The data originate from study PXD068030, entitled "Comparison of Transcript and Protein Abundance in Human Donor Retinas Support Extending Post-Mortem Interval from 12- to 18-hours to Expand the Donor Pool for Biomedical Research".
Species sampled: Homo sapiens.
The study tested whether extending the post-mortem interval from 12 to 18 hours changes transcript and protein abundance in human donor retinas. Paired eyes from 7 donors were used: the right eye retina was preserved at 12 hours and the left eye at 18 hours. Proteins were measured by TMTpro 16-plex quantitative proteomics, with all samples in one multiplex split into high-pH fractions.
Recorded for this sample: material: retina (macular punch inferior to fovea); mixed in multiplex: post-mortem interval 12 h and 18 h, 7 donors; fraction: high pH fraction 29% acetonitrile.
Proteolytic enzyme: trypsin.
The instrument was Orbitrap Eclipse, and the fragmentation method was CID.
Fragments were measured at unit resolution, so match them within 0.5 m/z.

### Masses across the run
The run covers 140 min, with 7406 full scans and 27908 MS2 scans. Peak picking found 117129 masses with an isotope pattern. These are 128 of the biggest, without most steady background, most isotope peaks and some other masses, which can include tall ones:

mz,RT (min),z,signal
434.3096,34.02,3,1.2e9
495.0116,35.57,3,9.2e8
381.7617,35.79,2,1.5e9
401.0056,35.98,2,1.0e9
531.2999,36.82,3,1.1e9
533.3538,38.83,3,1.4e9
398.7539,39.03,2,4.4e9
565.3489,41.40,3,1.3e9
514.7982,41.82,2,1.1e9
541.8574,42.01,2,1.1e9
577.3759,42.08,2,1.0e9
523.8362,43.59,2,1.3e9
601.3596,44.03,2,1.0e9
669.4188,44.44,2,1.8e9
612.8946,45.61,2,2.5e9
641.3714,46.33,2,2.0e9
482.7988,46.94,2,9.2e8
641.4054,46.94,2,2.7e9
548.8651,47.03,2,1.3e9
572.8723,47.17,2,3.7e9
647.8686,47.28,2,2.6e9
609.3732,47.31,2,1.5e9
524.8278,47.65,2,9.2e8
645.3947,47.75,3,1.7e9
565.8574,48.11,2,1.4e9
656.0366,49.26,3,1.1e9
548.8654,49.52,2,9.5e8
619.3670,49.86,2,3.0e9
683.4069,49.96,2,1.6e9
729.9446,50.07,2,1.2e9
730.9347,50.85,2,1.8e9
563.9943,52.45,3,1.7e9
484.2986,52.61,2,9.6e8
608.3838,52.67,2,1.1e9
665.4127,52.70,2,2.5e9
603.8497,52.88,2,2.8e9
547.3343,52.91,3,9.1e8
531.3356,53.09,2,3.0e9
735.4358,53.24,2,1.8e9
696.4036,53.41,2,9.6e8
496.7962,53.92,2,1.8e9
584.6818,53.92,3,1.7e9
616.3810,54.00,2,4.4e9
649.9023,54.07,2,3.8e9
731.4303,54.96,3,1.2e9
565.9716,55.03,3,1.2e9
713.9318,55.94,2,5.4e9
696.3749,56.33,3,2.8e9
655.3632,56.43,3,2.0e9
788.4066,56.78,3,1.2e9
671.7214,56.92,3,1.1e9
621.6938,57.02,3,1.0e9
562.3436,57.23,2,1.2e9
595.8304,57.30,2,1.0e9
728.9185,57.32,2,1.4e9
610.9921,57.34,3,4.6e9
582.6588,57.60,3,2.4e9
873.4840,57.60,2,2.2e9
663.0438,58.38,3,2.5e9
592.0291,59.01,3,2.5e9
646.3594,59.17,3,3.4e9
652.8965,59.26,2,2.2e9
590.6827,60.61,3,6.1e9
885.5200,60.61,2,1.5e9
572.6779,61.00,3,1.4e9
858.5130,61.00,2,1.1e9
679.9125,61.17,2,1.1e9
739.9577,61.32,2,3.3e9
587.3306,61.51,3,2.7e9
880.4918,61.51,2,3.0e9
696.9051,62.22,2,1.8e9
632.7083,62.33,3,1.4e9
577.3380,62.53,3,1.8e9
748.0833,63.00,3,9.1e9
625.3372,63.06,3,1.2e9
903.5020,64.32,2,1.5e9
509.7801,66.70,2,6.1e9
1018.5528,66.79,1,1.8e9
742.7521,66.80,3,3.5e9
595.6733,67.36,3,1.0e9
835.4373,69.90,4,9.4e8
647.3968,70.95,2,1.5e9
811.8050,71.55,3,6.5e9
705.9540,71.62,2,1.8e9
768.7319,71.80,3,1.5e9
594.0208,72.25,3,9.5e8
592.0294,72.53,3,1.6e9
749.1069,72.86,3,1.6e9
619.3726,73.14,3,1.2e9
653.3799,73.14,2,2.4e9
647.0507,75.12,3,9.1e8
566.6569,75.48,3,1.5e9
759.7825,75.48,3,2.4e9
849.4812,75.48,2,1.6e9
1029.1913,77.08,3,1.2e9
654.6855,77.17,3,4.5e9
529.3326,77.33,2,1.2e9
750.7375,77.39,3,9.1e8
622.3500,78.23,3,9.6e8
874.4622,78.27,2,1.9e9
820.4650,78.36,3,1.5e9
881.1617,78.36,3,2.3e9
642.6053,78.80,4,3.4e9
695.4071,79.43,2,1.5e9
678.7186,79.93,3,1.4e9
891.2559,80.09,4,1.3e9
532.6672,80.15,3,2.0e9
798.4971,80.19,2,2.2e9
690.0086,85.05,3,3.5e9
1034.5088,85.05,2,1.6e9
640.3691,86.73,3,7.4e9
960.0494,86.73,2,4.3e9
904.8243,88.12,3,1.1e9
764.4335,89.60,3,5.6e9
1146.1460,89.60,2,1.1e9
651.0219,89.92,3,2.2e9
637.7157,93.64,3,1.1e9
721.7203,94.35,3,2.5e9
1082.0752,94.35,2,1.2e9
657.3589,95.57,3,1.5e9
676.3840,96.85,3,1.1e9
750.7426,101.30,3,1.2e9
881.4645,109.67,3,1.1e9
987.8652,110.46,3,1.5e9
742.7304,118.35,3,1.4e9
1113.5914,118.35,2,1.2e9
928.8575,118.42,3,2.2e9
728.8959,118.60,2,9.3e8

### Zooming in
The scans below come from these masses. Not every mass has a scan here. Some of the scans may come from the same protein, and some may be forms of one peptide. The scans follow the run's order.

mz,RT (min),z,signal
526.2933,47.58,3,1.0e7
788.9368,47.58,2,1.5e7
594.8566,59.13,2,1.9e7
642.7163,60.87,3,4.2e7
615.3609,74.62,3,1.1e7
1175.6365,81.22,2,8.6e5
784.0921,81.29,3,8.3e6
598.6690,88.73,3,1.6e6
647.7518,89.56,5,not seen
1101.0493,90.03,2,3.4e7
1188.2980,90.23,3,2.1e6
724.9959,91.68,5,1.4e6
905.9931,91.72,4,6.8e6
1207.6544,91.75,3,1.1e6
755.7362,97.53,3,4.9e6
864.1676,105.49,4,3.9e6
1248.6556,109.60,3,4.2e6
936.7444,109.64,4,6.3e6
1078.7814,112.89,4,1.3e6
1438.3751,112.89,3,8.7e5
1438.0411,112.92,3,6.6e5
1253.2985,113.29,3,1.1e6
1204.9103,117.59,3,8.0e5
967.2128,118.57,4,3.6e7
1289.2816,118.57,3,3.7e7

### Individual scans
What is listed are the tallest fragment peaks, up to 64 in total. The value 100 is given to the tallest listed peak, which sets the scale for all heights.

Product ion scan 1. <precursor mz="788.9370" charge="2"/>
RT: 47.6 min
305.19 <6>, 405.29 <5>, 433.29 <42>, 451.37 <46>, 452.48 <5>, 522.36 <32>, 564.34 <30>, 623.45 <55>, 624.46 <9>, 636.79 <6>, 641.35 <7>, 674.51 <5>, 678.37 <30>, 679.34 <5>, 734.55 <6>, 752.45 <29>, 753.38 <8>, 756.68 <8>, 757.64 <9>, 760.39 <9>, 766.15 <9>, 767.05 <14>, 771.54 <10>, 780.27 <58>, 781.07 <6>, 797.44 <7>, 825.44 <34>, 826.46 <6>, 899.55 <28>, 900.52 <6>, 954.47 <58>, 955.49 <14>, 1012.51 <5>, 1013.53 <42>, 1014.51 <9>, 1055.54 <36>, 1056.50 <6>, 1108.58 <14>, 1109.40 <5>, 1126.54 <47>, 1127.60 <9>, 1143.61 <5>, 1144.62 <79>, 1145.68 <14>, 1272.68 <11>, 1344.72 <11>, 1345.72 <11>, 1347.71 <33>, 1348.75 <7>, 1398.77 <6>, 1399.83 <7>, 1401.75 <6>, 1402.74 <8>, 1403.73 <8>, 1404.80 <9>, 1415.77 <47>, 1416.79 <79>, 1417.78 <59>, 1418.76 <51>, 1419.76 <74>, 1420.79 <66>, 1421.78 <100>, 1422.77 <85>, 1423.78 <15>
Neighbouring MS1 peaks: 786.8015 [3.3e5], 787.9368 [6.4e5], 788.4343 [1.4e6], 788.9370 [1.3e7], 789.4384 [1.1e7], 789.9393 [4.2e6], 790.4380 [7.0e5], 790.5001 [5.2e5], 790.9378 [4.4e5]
Putative IDs:
#1 (+304.21)-QMNFETAK(+304.21) (confidence 99%)
Source protein: Non-selective voltage-gated ion channel VDAC1 (VDAC1, P21796)
Annotated peaks: y7 (1144.62) | b5 (954.47) | precursor-18(2+) (780.27) | y3 (623.45) | b7 (1126.54) | y1 (451.37) | y6 (1013.53) | b1 (433.29) | b6 (1055.54) | b4 (825.44) | y2 (522.36) | b3 (678.37) | b2 (564.34) | y4 (752.45) | y5 (899.55) | y7 iso1 (1145.68) | b7-18 (1108.58) | b5 iso1 (955.49) | y6 iso1 (1014.51) | y3 iso1 (624.46) | y4 iso1 (753.38) | a4 (797.44) | y5 iso1 (900.52) | b4 iso1 (826.46) | b6 iso1 (1056.50) | y4-18 (734.55) | a1 (405.29) | y1 iso1 (452.48) | b7-18 iso1 (1109.40) | b3 iso1 (679.34)

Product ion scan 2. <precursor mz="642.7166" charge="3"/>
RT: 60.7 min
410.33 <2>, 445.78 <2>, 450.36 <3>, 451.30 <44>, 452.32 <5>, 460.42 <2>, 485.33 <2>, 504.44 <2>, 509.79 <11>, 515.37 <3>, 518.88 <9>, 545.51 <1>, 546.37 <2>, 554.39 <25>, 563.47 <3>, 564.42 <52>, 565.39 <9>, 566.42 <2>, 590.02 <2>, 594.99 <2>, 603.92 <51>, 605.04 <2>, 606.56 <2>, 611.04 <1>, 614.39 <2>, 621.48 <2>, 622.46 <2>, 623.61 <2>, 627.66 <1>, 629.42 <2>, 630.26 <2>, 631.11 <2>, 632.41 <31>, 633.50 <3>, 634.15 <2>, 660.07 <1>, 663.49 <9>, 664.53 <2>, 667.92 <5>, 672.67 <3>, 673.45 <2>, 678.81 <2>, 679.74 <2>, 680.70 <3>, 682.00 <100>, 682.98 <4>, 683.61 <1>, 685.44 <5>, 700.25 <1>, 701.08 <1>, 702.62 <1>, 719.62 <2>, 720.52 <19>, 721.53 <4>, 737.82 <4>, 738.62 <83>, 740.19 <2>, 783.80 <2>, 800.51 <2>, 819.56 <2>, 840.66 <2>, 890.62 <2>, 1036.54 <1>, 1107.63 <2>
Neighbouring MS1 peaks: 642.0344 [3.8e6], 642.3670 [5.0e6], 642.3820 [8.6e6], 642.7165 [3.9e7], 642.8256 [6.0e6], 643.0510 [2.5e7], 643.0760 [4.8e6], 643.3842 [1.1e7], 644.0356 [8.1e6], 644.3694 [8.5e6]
Putative IDs:
#1 (+304.21)-DMRQ(+0.98)TVAVGVIK(+304.21) (confidence 80%)
#2 (+304.21)-DMR(+0.98)QTVAVGVIK(+304.21) (confidence 15%)
Localization is not certain.
Source protein: Elongation factor 1-alpha 1 (EEF1A1, P68104) (or a close relative)
Annotated peaks (best match): b10(2+) (682.00) | b11(2+) (738.62) | y2 (564.42) | b8(2+) (603.92) | y1 (451.30) | b9(2+) (632.41) | b7(2+) (554.39) | y4 (720.52) | b6-18(2+) (509.79) | b6(2+) (518.88) | y2 iso1 (565.39) | y3 (663.49) | y1 iso1 (452.32) | y4 iso1 (721.53) | y6 (890.62) | y5 (819.56) | y3 iso1 (664.53)

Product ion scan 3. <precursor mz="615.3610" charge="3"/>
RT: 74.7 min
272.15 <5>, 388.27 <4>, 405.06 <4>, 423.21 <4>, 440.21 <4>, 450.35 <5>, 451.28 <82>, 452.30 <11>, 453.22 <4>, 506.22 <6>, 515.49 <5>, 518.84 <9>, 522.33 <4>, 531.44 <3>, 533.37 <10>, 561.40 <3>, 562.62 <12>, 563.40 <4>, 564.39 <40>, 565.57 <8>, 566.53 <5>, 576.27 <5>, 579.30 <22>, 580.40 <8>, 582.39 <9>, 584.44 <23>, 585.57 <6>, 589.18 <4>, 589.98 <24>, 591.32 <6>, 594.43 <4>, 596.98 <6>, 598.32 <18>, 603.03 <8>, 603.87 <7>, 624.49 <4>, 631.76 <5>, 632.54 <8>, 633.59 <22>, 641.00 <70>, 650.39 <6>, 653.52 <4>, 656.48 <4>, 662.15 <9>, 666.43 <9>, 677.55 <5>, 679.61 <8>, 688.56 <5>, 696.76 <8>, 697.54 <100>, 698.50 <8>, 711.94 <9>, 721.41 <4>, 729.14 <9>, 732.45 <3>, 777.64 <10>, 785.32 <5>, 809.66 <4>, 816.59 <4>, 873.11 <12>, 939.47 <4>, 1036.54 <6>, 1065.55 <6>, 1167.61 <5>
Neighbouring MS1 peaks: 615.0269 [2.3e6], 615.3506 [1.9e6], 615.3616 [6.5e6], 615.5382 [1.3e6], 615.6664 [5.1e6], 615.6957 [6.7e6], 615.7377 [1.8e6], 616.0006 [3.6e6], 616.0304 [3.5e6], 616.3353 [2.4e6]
Putative IDs:
#1 (+304.21)-FQHPSHELLK(+304.21) (confidence 98%)
Source protein: La-related protein 1 (LARP1, Q6PKG0) (or a close relative)
Annotated peaks: b9(2+) (697.54) | y1 (451.28) | b8(2+) (641.00) | y2 (564.39) | b7(2+) (584.44) | y2 iso1 (565.57) | b7 (1167.61) | y3 (677.55)

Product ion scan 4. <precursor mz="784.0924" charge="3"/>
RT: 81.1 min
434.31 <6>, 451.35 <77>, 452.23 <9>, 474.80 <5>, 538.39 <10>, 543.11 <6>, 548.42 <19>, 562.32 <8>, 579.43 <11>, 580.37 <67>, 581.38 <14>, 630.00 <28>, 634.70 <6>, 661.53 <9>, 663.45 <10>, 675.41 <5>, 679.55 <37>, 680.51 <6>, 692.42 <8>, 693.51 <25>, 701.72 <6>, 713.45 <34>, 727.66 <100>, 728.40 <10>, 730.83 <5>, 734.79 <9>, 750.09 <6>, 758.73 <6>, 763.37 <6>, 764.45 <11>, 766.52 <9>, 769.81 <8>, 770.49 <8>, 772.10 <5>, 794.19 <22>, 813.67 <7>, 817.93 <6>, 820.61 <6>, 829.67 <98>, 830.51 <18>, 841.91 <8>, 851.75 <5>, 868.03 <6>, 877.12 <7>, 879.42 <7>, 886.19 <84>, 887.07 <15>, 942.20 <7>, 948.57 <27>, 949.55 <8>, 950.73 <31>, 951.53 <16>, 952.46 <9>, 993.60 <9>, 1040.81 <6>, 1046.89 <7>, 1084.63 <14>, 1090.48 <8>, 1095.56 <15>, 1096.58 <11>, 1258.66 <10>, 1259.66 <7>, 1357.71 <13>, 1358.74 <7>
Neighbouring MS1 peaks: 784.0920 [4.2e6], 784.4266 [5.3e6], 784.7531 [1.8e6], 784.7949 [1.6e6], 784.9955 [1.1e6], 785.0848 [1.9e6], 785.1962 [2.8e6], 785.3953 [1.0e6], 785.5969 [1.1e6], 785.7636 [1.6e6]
Putative IDs:
#1 (+304.21)-MQVEGVFYVNDALEK(+304.21) (confidence 99%)
Source protein: RNA-splicing ligase RtcB homolog (RTCB, Q9Y3I0)
Annotated peaks: b10-18(2+) (727.66) | b12(2+) (829.67) | b13(2+) (886.19) | y1 (451.35) | y2 (580.37) | b9(2+) (679.55) | b14(2+) (950.73) | b8(2+) (630.00) | b6 (948.57) | y3 (693.51) | b11(2+) (794.19) | b7(2+) (548.42) | b7 (1095.56) | y2 iso1 (581.38) | b9 (1357.71) | b7 iso1 (1096.58) | y4 (764.45) | b3 (663.45) | b8 (1258.66) | y1 iso1 (452.23) | y6 (993.60) | y2-18 (562.32) | b6 iso1 (949.55) | b9 iso1 (1358.74) | y5 (879.42) | b13-18(2+) (877.12) | b8 iso1 (1259.66) | b12-18(2+) (820.61) | y1-17 (434.31) | y3-18 (675.41)

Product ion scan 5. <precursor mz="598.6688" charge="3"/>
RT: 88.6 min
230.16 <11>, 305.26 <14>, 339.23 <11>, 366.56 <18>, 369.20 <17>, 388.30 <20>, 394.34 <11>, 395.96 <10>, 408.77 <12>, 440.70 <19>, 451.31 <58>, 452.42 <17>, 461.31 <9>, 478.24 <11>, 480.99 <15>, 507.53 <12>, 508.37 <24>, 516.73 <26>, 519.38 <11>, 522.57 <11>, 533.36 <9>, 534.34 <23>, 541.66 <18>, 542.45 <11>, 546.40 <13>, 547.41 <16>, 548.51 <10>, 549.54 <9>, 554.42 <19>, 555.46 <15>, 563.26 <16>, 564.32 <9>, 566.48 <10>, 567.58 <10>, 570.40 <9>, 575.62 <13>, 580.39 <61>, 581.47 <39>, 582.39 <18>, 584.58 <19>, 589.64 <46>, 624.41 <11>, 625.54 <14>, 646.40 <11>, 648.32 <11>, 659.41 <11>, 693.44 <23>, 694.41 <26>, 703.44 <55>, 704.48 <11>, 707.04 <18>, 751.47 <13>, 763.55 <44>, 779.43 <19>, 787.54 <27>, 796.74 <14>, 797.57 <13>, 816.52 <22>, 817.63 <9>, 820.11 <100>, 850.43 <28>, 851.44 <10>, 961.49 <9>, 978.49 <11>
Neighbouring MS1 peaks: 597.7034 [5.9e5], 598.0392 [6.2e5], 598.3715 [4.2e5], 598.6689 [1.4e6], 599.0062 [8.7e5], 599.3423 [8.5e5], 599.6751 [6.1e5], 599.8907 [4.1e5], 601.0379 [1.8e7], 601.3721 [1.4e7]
Putative IDs:
#1 (+304.21)-LEVGIQAMEHLIH (confidence 99%)
Source protein: General vesicular transport factor p115 (USO1, O60763)
Annotated peaks: b12(2+) (820.11) | b4 (703.44) | b11(2+) (763.55) | y7 (850.43) | b7(2+) (508.37) | b5 (816.52) | y6 (779.43) | b10(2+) (707.04) | b2 (547.41) | y9(2+) (546.40) | b4 iso1 (704.48) | b3 (646.40) | y4 or a2 (519.38) | y11(2+) (624.41) | y8 (978.49) | y5 (648.32) | y7 iso1 (851.44) | b5 iso1 (817.63)

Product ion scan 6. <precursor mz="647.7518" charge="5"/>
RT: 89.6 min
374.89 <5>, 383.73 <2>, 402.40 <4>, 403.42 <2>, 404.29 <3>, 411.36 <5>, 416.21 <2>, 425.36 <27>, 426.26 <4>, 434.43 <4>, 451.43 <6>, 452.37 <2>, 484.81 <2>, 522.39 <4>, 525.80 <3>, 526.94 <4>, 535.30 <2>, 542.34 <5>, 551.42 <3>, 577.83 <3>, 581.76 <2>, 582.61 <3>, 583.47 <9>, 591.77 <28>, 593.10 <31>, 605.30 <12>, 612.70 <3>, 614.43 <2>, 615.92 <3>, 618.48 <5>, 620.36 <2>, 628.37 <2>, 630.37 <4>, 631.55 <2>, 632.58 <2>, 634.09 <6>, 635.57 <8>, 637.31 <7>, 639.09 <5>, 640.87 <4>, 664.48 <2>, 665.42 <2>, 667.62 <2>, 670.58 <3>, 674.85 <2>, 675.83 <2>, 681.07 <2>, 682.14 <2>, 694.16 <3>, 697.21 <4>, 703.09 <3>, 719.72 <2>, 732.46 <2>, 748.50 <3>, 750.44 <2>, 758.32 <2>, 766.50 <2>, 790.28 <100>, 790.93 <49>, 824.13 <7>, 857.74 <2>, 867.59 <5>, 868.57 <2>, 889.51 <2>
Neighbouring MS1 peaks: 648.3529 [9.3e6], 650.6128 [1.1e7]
Putative IDs:
#1 (+304.21)-VFNTTPDDLDLHVIYDVSHNIAK(+304.21) (confidence 99%)
Source protein: RNA-splicing ligase RtcB homolog (RTCB, Q9Y3I0)
Annotated peaks: y18(3+) (790.28) | y13(3+) (605.30) | y3 (635.57) | y1 (451.43) | b5 (867.59) | y2 (522.39) | b2 (551.42) | b1 (404.29) | y1 iso1 (452.37) | b3 (665.42)

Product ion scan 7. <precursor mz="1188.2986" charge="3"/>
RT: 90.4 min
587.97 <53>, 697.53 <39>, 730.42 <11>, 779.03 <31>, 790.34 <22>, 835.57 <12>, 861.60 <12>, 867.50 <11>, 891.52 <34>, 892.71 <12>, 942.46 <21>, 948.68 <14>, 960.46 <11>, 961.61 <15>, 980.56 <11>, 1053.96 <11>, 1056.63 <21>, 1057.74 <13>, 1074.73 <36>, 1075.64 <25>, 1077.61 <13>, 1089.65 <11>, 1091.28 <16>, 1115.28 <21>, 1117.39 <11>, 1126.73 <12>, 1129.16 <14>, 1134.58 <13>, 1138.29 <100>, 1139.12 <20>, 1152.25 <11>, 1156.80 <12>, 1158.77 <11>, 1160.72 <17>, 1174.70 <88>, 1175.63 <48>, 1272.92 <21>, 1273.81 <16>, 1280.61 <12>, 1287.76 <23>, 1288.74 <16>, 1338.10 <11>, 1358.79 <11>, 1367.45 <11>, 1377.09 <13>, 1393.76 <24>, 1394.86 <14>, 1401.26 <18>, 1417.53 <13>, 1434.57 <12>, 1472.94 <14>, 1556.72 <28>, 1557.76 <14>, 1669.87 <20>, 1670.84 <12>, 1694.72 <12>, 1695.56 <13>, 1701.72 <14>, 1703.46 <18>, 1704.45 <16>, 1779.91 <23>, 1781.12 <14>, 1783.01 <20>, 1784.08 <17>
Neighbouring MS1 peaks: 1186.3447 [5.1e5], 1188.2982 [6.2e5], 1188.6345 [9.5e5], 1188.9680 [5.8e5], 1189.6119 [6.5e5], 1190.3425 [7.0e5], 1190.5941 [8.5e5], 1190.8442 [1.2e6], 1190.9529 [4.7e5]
Putative IDs:
#1 (+304.21)-EINETSSSQLYLLGSYNALPPLHEALLER selected as M+1 (confidence 99%)
Source protein: Threonine synthase-like 1 (THNSL1, Q8IYQ7)
Annotated peaks: b18(2+) (1138.29) | y10 (1174.70) | y10(2+) (587.97) | y10 iso1 (1175.63) | b10(2+) (697.53) | b5 (891.52) | b11(2+) (779.03) | b11 (1556.72) | b10 (1393.76) | y11 (1287.76) | y16 (1779.91) | b4 (790.34) | b12 (1669.87) | b13 (1783.01) | b13 iso1 (1784.08) | y11 iso1 (1288.74) | b11 iso1 (1557.76) | b18-18(2+) (1129.16) | b10 iso1 (1394.86) | y13 or b24-17(2+) (1472.94) | y9 (1077.61) | b8-18 (1134.58) | b9 (1280.61) | b5 iso1 (892.71) | b28(2+) (1694.72) | b12 iso1 (1670.84) | b6-18 (960.46) | y6 (730.42) | y8 (980.56) | y12 (1358.79) | y7 (867.50)

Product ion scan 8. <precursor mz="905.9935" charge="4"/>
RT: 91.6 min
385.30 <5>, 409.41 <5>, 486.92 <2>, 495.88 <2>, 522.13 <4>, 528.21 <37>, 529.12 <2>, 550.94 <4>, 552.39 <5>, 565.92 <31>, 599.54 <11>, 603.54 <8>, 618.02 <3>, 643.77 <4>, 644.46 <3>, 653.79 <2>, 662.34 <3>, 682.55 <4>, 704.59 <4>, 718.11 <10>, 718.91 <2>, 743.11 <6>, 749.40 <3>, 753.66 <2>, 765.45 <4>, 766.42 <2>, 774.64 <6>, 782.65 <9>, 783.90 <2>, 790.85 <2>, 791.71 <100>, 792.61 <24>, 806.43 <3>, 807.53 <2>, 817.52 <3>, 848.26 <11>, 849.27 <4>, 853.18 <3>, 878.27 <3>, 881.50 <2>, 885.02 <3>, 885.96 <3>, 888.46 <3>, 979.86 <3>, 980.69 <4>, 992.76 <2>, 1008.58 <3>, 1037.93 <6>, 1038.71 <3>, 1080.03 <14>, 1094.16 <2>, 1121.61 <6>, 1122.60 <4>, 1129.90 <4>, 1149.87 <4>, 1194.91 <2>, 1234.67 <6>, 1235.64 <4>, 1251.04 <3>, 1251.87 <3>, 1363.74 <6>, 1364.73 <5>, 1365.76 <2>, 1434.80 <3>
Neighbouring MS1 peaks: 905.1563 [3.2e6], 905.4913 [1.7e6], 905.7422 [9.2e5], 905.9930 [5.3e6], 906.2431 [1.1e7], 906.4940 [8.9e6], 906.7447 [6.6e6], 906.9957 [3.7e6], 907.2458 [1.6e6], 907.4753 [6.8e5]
Putative IDs:
#1 (+304.21)-DGNASGTTLLEALDC(+47.98)ILPPTRPTDK(+304.21)PLR (confidence 85%)
Source protein: Elongation factor 1-alpha 1 (EEF1A1, P68104) (or a close relative)
Annotated peaks: y11(2+) (791.71) | y7(2+) (565.92) | b25(3+) (1080.03) | y12(2+) (848.26) | b12(2+) (718.11) | y11-18(2+) (782.65) | b9 (1121.61) | b10 (1234.67) | b11 (1363.74) | y3 (385.30) | b11 iso1 (1364.73) | y17(2+) (1129.90) | b10 iso1 (1235.64) | b9 iso1 (1122.60) | b4 (662.34) | b8 (1008.58) | b12 (1434.80) | b5 (749.40) | y4 (817.52) | b6 (806.43) | y16(2+) (1094.16)

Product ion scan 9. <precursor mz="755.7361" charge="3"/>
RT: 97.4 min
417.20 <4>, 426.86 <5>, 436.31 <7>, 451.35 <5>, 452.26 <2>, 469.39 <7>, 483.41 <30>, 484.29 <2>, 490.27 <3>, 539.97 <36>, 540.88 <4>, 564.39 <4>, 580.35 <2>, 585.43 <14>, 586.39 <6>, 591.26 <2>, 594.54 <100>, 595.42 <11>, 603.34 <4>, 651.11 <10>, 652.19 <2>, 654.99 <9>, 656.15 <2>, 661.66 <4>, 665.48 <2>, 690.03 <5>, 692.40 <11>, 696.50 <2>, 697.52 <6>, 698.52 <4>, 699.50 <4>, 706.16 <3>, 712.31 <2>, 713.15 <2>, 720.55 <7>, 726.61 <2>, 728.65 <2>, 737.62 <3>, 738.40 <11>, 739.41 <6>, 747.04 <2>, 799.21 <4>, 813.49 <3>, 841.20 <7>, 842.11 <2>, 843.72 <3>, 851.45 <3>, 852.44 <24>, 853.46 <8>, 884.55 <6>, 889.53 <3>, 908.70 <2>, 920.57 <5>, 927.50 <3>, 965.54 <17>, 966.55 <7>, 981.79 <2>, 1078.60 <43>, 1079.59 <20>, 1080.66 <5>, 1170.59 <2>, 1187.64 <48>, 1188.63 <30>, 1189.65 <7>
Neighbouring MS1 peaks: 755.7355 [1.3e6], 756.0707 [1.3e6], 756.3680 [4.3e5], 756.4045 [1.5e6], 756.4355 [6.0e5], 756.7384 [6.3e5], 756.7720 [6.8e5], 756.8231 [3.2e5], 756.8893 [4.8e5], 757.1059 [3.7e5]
Putative IDs:
#1 (+304.21)-MPGFDIIPYNDLPALER (confidence 99%)
Source protein: Ornithine aminotransferase, mitochondrial (OAT, P04181)
Annotated peaks: y10(2+) (594.54) | y10 (1187.64) | b7 (1078.60) | b7(2+) (539.97) | b6(2+) (483.41) | y10 iso1 (1188.63) | b5 (852.44) | b7 iso1 (1079.59) | b6 (965.54) | y5 (585.43) | y11(2+) (651.11) | b5 iso1 (853.46) | b6 iso1 (966.55) | b1 (436.31) | y5 iso1 (586.39) | y3 (417.20) | y8 (927.50) | y7 (813.49) | b13(2+) (889.53)

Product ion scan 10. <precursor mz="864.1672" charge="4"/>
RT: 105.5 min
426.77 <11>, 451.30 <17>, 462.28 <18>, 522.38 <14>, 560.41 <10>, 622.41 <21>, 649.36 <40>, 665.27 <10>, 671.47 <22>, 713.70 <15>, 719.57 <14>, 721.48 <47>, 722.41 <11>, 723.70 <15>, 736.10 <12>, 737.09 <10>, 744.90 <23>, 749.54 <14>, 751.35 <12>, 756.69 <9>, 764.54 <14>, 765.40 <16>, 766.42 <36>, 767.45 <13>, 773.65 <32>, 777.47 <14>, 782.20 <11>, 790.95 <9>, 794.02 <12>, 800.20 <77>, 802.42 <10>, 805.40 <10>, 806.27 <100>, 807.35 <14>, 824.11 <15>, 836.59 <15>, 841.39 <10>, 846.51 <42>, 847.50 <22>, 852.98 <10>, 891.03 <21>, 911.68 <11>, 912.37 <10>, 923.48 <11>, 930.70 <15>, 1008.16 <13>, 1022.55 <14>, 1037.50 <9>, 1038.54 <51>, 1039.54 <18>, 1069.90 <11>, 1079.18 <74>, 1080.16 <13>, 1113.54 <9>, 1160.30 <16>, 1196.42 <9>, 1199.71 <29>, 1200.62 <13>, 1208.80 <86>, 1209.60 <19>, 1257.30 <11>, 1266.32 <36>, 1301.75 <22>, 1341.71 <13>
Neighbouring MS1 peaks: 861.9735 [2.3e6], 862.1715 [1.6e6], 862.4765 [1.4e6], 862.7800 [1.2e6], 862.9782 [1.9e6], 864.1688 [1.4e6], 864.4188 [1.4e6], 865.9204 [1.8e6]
Putative IDs:
#1 (+304.21)-FAVVMADPPWDIHMELPYGTLTDDEMR (confidence 90%)
Source protein: N(6)-adenosine-methyltransferase catalytic subunit METTL3 (METTL3, Q86U44)
Annotated peaks: y20(3+) (806.27) | y20(2+) (1208.80) | b16(2+) (1079.18) | b7 (1038.54) | b4 (721.48) | y11(2+) (649.36) | y21(2+) (1266.32) | y6 (766.42) | y22(2+) (1301.75) | b3 (622.41) | b7 iso1 (1039.54) | y19(2+) (1160.30) | b15(2+) (1022.55) | y6 iso1 (767.45) | b6 (923.48) | b4 iso1 (722.41) | y5 (665.27) | y9 (1037.50)

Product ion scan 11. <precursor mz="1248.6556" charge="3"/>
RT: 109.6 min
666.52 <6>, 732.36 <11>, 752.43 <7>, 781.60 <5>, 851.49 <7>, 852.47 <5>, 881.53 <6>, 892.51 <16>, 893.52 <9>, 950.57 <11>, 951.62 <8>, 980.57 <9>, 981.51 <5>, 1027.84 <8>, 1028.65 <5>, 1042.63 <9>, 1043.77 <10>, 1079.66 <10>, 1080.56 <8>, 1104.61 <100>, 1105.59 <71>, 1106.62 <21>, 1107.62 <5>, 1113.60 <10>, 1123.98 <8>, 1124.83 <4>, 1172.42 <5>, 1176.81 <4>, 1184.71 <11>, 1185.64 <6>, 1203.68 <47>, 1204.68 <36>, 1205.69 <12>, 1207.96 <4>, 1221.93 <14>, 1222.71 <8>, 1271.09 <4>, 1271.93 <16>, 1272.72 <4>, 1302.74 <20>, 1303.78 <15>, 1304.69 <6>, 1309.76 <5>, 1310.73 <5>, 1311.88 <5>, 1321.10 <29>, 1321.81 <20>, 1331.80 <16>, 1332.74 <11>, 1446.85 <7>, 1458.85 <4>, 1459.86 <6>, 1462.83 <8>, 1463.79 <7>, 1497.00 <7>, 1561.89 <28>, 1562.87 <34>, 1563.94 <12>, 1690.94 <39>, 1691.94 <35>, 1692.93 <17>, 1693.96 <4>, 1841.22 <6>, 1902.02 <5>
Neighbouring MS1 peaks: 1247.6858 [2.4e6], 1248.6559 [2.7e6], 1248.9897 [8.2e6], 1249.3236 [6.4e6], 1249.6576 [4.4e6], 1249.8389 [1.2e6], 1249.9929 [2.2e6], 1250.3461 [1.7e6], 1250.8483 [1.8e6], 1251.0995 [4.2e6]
Putative IDs:
#1 (+304.21)-ALQDPNVAAFMVEPIQGEAGVVVPDPGYLMGVR (confidence 90%)
Source protein: Ornithine aminotransferase, mitochondrial (OAT, P04181)
Annotated peaks: y10 (1104.61) | y10 iso1 (1105.59) | y11 (1203.68) | b13 (1690.94) | y11 iso1 (1204.68) | b13 iso1 (1691.94) | b12 iso1 (1562.87) | b23(2+) (1321.10) | b12 (1561.89) | y12 (1302.74) | y8 (892.51) | b10 (1331.80) | y12 iso1 (1303.78) | b21(2+) (1221.93) | b10 iso1 (1332.74) | b9 (1184.71) | b17(2+) (1043.77) | b8 (1113.60) | y8 iso1 (893.52) | b7 (1042.63) | y20(2+) (1027.84) | b11 (1462.83) | b11 iso1 (1463.79) | b23-18(2+) (1311.88) | b20(2+) (1172.42) | y14 (1458.85)

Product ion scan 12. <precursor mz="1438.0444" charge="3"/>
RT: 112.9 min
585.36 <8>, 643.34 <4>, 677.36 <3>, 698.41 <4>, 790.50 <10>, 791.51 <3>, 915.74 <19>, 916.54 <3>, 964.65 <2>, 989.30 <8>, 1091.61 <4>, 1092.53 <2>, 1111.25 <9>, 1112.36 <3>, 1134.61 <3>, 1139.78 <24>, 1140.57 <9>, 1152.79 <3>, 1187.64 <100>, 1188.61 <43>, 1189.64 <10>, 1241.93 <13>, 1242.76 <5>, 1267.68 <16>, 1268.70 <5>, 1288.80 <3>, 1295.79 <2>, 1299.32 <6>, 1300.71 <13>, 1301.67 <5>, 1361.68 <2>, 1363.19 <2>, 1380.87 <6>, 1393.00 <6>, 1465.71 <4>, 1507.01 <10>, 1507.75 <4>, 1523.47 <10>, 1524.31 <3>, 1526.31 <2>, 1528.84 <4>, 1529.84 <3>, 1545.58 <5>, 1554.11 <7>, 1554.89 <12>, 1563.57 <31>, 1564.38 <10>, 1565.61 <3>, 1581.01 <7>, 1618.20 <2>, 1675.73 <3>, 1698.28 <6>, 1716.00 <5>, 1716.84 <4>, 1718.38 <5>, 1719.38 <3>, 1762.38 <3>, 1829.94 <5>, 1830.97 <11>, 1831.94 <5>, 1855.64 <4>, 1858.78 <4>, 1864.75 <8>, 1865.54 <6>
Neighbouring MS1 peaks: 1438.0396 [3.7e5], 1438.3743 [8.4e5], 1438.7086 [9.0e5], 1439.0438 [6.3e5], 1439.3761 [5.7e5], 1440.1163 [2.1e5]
Relative to scan 9, this peptide measures about 2046.92 Da heavier. Shared peaks include that scan's y5 and y10. Moved by the same mass, divided by the ion's charge: that scan's b6(2+) to 1507.01 (b26(2+) here), b7(2+) to 1563.57 (b27(2+) here).
Putative IDs:
#1 (+304.21)-TLSAISSSTDPTSYDGFGPFM(+15.99)PGFDIIPYNDLPALER (confidence 99%)
Source protein: Ornithine aminotransferase, mitochondrial (OAT, P04181)
Annotated peaks: y10 (1187.64) | y10 iso1 (1188.61) | b27(2+) (1563.57) | y20(2+) (1139.78) | y16(2+) (915.74) | b10 (1267.68) | y22(2+) or b21(2+) (1241.93) | y11 (1300.71) | b15 (1830.97) | b26(2+) (1507.01) | y27(2+) (1523.47) | b5 (790.50) | y19(2+) (1111.25) | y17(2+) (989.30) | y5 (585.36) | y24(2+) (1380.87) | y23(2+) (1299.32) | y16 (1829.94) | b10 iso1 (1268.70) | y11 iso1 (1301.67) | y31(2+) (1718.38) | b15 iso1 (1831.94) | y13 (1528.84) | y6 (698.41) | y13 iso1 (1529.84) | b9-18 (1134.61) | b4 (677.36) | b5 iso1 (791.51) | b9 (1152.79) | b7 (964.65)

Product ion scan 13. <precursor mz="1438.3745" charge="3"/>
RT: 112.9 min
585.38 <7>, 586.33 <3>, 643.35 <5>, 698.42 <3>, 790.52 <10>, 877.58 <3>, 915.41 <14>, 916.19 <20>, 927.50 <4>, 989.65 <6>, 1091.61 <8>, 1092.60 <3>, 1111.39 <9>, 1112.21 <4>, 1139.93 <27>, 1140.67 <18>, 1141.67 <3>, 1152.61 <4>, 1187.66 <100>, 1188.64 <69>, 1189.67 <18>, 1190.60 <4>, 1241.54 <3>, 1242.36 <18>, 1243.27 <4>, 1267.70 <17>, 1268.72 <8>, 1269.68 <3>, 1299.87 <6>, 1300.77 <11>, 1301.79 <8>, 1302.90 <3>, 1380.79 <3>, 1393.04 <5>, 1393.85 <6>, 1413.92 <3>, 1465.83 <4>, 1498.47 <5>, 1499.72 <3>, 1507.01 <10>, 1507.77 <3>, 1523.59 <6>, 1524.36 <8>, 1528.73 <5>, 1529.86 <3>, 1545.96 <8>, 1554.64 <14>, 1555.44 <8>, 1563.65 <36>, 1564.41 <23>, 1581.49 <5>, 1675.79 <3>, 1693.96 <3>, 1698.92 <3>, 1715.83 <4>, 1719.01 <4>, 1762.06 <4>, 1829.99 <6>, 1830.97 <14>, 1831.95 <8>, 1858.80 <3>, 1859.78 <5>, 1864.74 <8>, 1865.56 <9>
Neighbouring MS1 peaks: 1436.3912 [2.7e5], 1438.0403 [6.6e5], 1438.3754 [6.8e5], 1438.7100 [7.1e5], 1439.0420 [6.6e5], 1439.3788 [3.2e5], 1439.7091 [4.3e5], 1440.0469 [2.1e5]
Putative IDs:
#1 (+304.21)-TLSAISSSTDPTSYDGFGPFM(+15.99)PGFDIIPYNDLPALER selected as M+1 (confidence 98%)
Source protein: Ornithine aminotransferase, mitochondrial (OAT, P04181)
Annotated peaks: y10 (1187.66) | y10 iso1 (1188.64) | b27(2+) (1563.65) | y20(2+) (1139.93) | b21(2+) (1242.36) | b10 (1267.70) | b15 (1830.97) | y11 (1300.77) | b5 (790.52) | b26(2+) (1507.01) | y19(2+) (1111.39) | y11 iso1 (1301.79) | b10 iso1 (1268.72) | b15 iso1 (1831.95) | y5 (585.38) | y16 (1829.99) | y13 (1528.73) | b9 (1152.61) | y8 (927.50) | y32(2+) (1762.06) | b12 (1465.83) | y6 (698.42) | y12 (1413.92) | y14 (1675.79) | b6 (877.58) | y13 iso1 (1529.86) | y24(2+) (1380.79) | y5 iso1 (586.33)

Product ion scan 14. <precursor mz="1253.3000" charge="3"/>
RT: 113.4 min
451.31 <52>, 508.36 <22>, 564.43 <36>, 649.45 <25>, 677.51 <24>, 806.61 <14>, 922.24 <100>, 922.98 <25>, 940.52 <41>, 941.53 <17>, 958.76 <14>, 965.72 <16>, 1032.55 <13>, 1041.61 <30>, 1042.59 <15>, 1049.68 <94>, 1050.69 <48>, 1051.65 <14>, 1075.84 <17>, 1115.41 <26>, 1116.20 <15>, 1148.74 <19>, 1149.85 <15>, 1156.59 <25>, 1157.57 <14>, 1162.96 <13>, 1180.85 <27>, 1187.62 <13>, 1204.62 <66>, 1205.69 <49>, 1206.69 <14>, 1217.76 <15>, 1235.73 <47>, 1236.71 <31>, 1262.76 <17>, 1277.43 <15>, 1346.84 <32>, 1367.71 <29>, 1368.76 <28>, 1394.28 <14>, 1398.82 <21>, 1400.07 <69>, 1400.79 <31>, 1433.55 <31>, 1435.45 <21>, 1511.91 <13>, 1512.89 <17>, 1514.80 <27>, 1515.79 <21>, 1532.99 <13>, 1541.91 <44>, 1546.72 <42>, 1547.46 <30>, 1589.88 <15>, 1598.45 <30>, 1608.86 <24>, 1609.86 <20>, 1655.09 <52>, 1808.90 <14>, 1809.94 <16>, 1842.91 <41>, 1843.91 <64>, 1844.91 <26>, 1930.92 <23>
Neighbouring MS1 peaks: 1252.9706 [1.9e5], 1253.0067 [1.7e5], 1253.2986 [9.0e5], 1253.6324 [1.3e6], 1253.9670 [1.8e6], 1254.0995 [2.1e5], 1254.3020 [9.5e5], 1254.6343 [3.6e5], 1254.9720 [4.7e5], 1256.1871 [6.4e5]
Putative IDs:
#1 (+304.21)-YMNNITYYFDNVSSTELYSVDQELLK(+304.21) (confidence 99%)
Source protein: La-related protein 1 (LARP1, Q6PKG0)
Annotated peaks: y6 (1049.68) | b7 (1204.62) | y1 (451.31) | b7 iso1 (1205.69) | y6 iso1 (1050.69) | y8 (1235.73) | b5 (940.52) | b12 (1842.91) | y2 (564.43) | y8 iso1 (1236.71) | b6 (1041.61) | b8 (1367.71) | b8 iso1 (1368.76) | b9 (1514.80) | b17(2+) (1180.85) | y3 (677.51) | b9 iso1 (1515.79) | y9 (1398.82) | y7 (1148.74) | b5 iso1 (941.53) | b13(2+) (965.72) | b6 iso1 (1042.59) | y7 iso1 (1149.85) | y8-18 (1217.76) | y14(2+) (958.76) | y4 (806.61) | y10 (1511.91) | y6-17 (1032.55)

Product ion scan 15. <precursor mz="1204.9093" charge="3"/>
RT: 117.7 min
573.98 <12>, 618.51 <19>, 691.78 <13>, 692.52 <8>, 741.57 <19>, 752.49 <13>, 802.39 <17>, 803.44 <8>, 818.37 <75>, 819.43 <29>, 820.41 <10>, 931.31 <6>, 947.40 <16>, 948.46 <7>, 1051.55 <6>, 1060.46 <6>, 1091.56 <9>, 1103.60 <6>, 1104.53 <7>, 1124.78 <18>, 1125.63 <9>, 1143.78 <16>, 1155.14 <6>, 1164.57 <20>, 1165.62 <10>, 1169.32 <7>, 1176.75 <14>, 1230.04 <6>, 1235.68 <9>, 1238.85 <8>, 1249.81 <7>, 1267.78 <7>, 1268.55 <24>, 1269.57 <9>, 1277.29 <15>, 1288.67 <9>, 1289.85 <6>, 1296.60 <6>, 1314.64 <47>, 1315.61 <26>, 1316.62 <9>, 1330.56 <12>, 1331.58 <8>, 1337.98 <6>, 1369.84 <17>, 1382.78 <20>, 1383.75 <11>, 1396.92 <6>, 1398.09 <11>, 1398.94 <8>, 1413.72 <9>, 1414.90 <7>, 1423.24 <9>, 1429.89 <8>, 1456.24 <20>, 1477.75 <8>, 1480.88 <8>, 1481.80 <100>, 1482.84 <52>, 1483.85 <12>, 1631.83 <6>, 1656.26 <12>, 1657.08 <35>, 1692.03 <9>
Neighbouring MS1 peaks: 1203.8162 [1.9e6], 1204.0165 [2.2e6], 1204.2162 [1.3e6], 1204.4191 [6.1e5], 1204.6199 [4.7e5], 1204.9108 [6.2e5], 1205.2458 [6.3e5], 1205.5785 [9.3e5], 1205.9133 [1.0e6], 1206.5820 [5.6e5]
Putative IDs:
#1 (+304.21)-IGYNPDTVAFVPISGWNGDNMLEPSANM(+15.99)PW (confidence 90%)
Source protein: Elongation factor 1-alpha 1 (EEF1A1, P68104) (or a close relative)
Annotated peaks: b11 (1481.80) | y7 (818.37) | b11 iso1 (1482.84) | y7 iso1 (819.43) | b10 (1382.78) | b8 (1164.57) | b9(2+) (618.51) | b11(2+) (741.57) | y8 (947.40) | b21(2+) (1277.29) | b4 (752.49) | b28(2+) (1656.26) | b23(2+) (1398.09) | b10 iso1 (1383.75) | b8 iso1 (1165.62) | b9 (1235.68) | b13 (1692.03) | y13 (1477.75) | y8 iso1 (948.46) | y9 (1060.46)

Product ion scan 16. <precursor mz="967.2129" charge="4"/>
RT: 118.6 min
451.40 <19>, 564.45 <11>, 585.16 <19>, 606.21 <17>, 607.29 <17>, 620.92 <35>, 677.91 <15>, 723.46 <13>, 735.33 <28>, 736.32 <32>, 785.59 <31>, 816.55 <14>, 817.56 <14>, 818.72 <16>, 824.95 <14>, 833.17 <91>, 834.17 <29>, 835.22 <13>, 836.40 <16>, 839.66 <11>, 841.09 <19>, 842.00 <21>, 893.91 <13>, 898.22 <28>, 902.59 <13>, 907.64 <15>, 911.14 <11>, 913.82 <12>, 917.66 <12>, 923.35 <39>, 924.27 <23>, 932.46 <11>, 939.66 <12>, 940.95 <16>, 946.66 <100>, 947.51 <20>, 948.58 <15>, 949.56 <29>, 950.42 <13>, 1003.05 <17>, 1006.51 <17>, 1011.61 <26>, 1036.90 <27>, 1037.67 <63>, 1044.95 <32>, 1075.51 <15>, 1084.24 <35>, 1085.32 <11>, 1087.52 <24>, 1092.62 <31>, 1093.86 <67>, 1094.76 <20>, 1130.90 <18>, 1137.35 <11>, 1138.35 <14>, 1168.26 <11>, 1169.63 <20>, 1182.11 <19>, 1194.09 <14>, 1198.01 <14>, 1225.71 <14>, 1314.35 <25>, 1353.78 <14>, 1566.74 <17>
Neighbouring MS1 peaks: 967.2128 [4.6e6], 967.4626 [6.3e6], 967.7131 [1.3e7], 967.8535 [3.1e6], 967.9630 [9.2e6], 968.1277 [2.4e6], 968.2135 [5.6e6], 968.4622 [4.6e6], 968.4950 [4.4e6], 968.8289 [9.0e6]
Putative IDs:
#1 (+304.21)-SDSEIIGYALDTLYNIISNEEEEEVEENSTR (confidence 90%)
Source protein: General vesicular transport factor p115 (USO1, O60763)
Annotated peaks: b17(2+) (1093.86) | b9(2+) (620.92) | y18(2+) or y9 (1092.62) | b12(2+) (785.59) | b6 (949.56) | y6 (735.33) | b8 (1169.63) | y14(2+) (841.09) | y5 (606.21) | b25(2+) (1566.74) | b7 (1006.51) | b5 (836.40) | y9-17 (1075.51) | b10 (1353.78) | b19(2+) (1194.09) | b6 iso1 (950.42) | b4 (723.46) | b18(2+) (1137.35)

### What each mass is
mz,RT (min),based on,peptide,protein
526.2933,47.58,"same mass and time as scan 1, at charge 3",(+304.21)-QMNFETAK(+304.21),VDAC1
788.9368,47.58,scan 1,(+304.21)-QMNFETAK(+304.21),VDAC1
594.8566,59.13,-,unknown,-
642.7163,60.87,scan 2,(+304.21)-DMRQ(+0.98)TVAVGVIK(+304.21) (site uncertain),EEF1A1 (or a close relative)
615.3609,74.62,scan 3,(+304.21)-FQHPSHELLK(+304.21),LARP1 (or a close relative)
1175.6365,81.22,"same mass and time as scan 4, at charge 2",(+304.21)-MQVEGVFYVNDALEK(+304.21),RTCB
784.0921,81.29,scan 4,(+304.21)-MQVEGVFYVNDALEK(+304.21),RTCB
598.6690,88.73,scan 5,(+304.21)-LEVGIQAMEHLIH,USO1
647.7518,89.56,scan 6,(+304.21)-VFNTTPDDLDLHVIYDVSHNIAK(+304.21),RTCB
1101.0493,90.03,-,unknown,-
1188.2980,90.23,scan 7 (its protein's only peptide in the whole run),(+304.21)-EINETSSSQLYLLGSYNALPPLHEALLER selected as M+1,THNSL1 (rests on one peptide)
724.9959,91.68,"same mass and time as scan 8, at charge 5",(+304.21)-DGNASGTTLLEALDC(+47.98)ILPPTRPTDK(+304.21)PLR,EEF1A1 (or a close relative)
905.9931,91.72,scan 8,(+304.21)-DGNASGTTLLEALDC(+47.98)ILPPTRPTDK(+304.21)PLR,EEF1A1 (or a close relative)
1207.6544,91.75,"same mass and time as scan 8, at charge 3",(+304.21)-DGNASGTTLLEALDC(+47.98)ILPPTRPTDK(+304.21)PLR,EEF1A1 (or a close relative)
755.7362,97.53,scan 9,(+304.21)-MPGFDIIPYNDLPALER,OAT
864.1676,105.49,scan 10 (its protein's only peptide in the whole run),(+304.21)-FAVVMADPPWDIHMELPYGTLTDDEMR,METTL3 (rests on one peptide)
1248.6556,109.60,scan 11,(+304.21)-ALQDPNVAAFMVEPIQGEAGVVVPDPGYLMGVR,OAT
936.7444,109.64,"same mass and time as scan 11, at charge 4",(+304.21)-ALQDPNVAAFMVEPIQGEAGVVVPDPGYLMGVR,OAT
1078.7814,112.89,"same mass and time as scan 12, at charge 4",(+304.21)-TLSAISSSTDPTSYDGFGPFM(+15.99)PGFDIIPYNDLPALER,OAT
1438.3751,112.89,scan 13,(+304.21)-TLSAISSSTDPTSYDGFGPFM(+15.99)PGFDIIPYNDLPALER selected as M+1,OAT
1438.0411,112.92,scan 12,(+304.21)-TLSAISSSTDPTSYDGFGPFM(+15.99)PGFDIIPYNDLPALER,OAT
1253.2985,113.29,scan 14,(+304.21)-YMNNITYYFDNVSSTELYSVDQELLK(+304.21),LARP1
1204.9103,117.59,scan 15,(+304.21)-IGYNPDTVAFVPISGWNGDNMLEPSANM(+15.99)PW,EEF1A1 (or a close relative)
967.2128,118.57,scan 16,(+304.21)-SDSEIIGYALDTLYNIISNEEEEEVEENSTR,USO1
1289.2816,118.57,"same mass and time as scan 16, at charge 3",(+304.21)-SDSEIIGYALDTLYNIISNEEEEEVEENSTR,USO1

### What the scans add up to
- Scans 2, 8 and 15: 3 peptides of Elongation factor 1-alpha 1 (EEF1A1, P68104). These scans cover residues 181-210, 220-247 and 428-439 of its 462 residues. Each could also come from a close relative.
- Scans 3 and 14: 2 peptides of La-related protein 1 (LARP1, Q6PKG0). These scans cover residues 379-404 and 872-881 of its 1096 residues. 1 of the peptides could also come from a close relative.
- Scans 4 and 6: 2 peptides of RNA-splicing ligase RtcB homolog (RTCB, Q9Y3I0). These scans cover residues 30-44 and 335-357 of its 505 residues.
- Scans 5 and 16: 2 peptides of General vesicular transport factor p115 (USO1, O60763). These scans cover residues 55-67 and 74-104 of its 962 residues.
- Scans 9, 11, 12 and 13: 3 peptides of Ornithine aminotransferase, mitochondrial (OAT, P04181). These scans cover residues 181-250 of its 439 residues.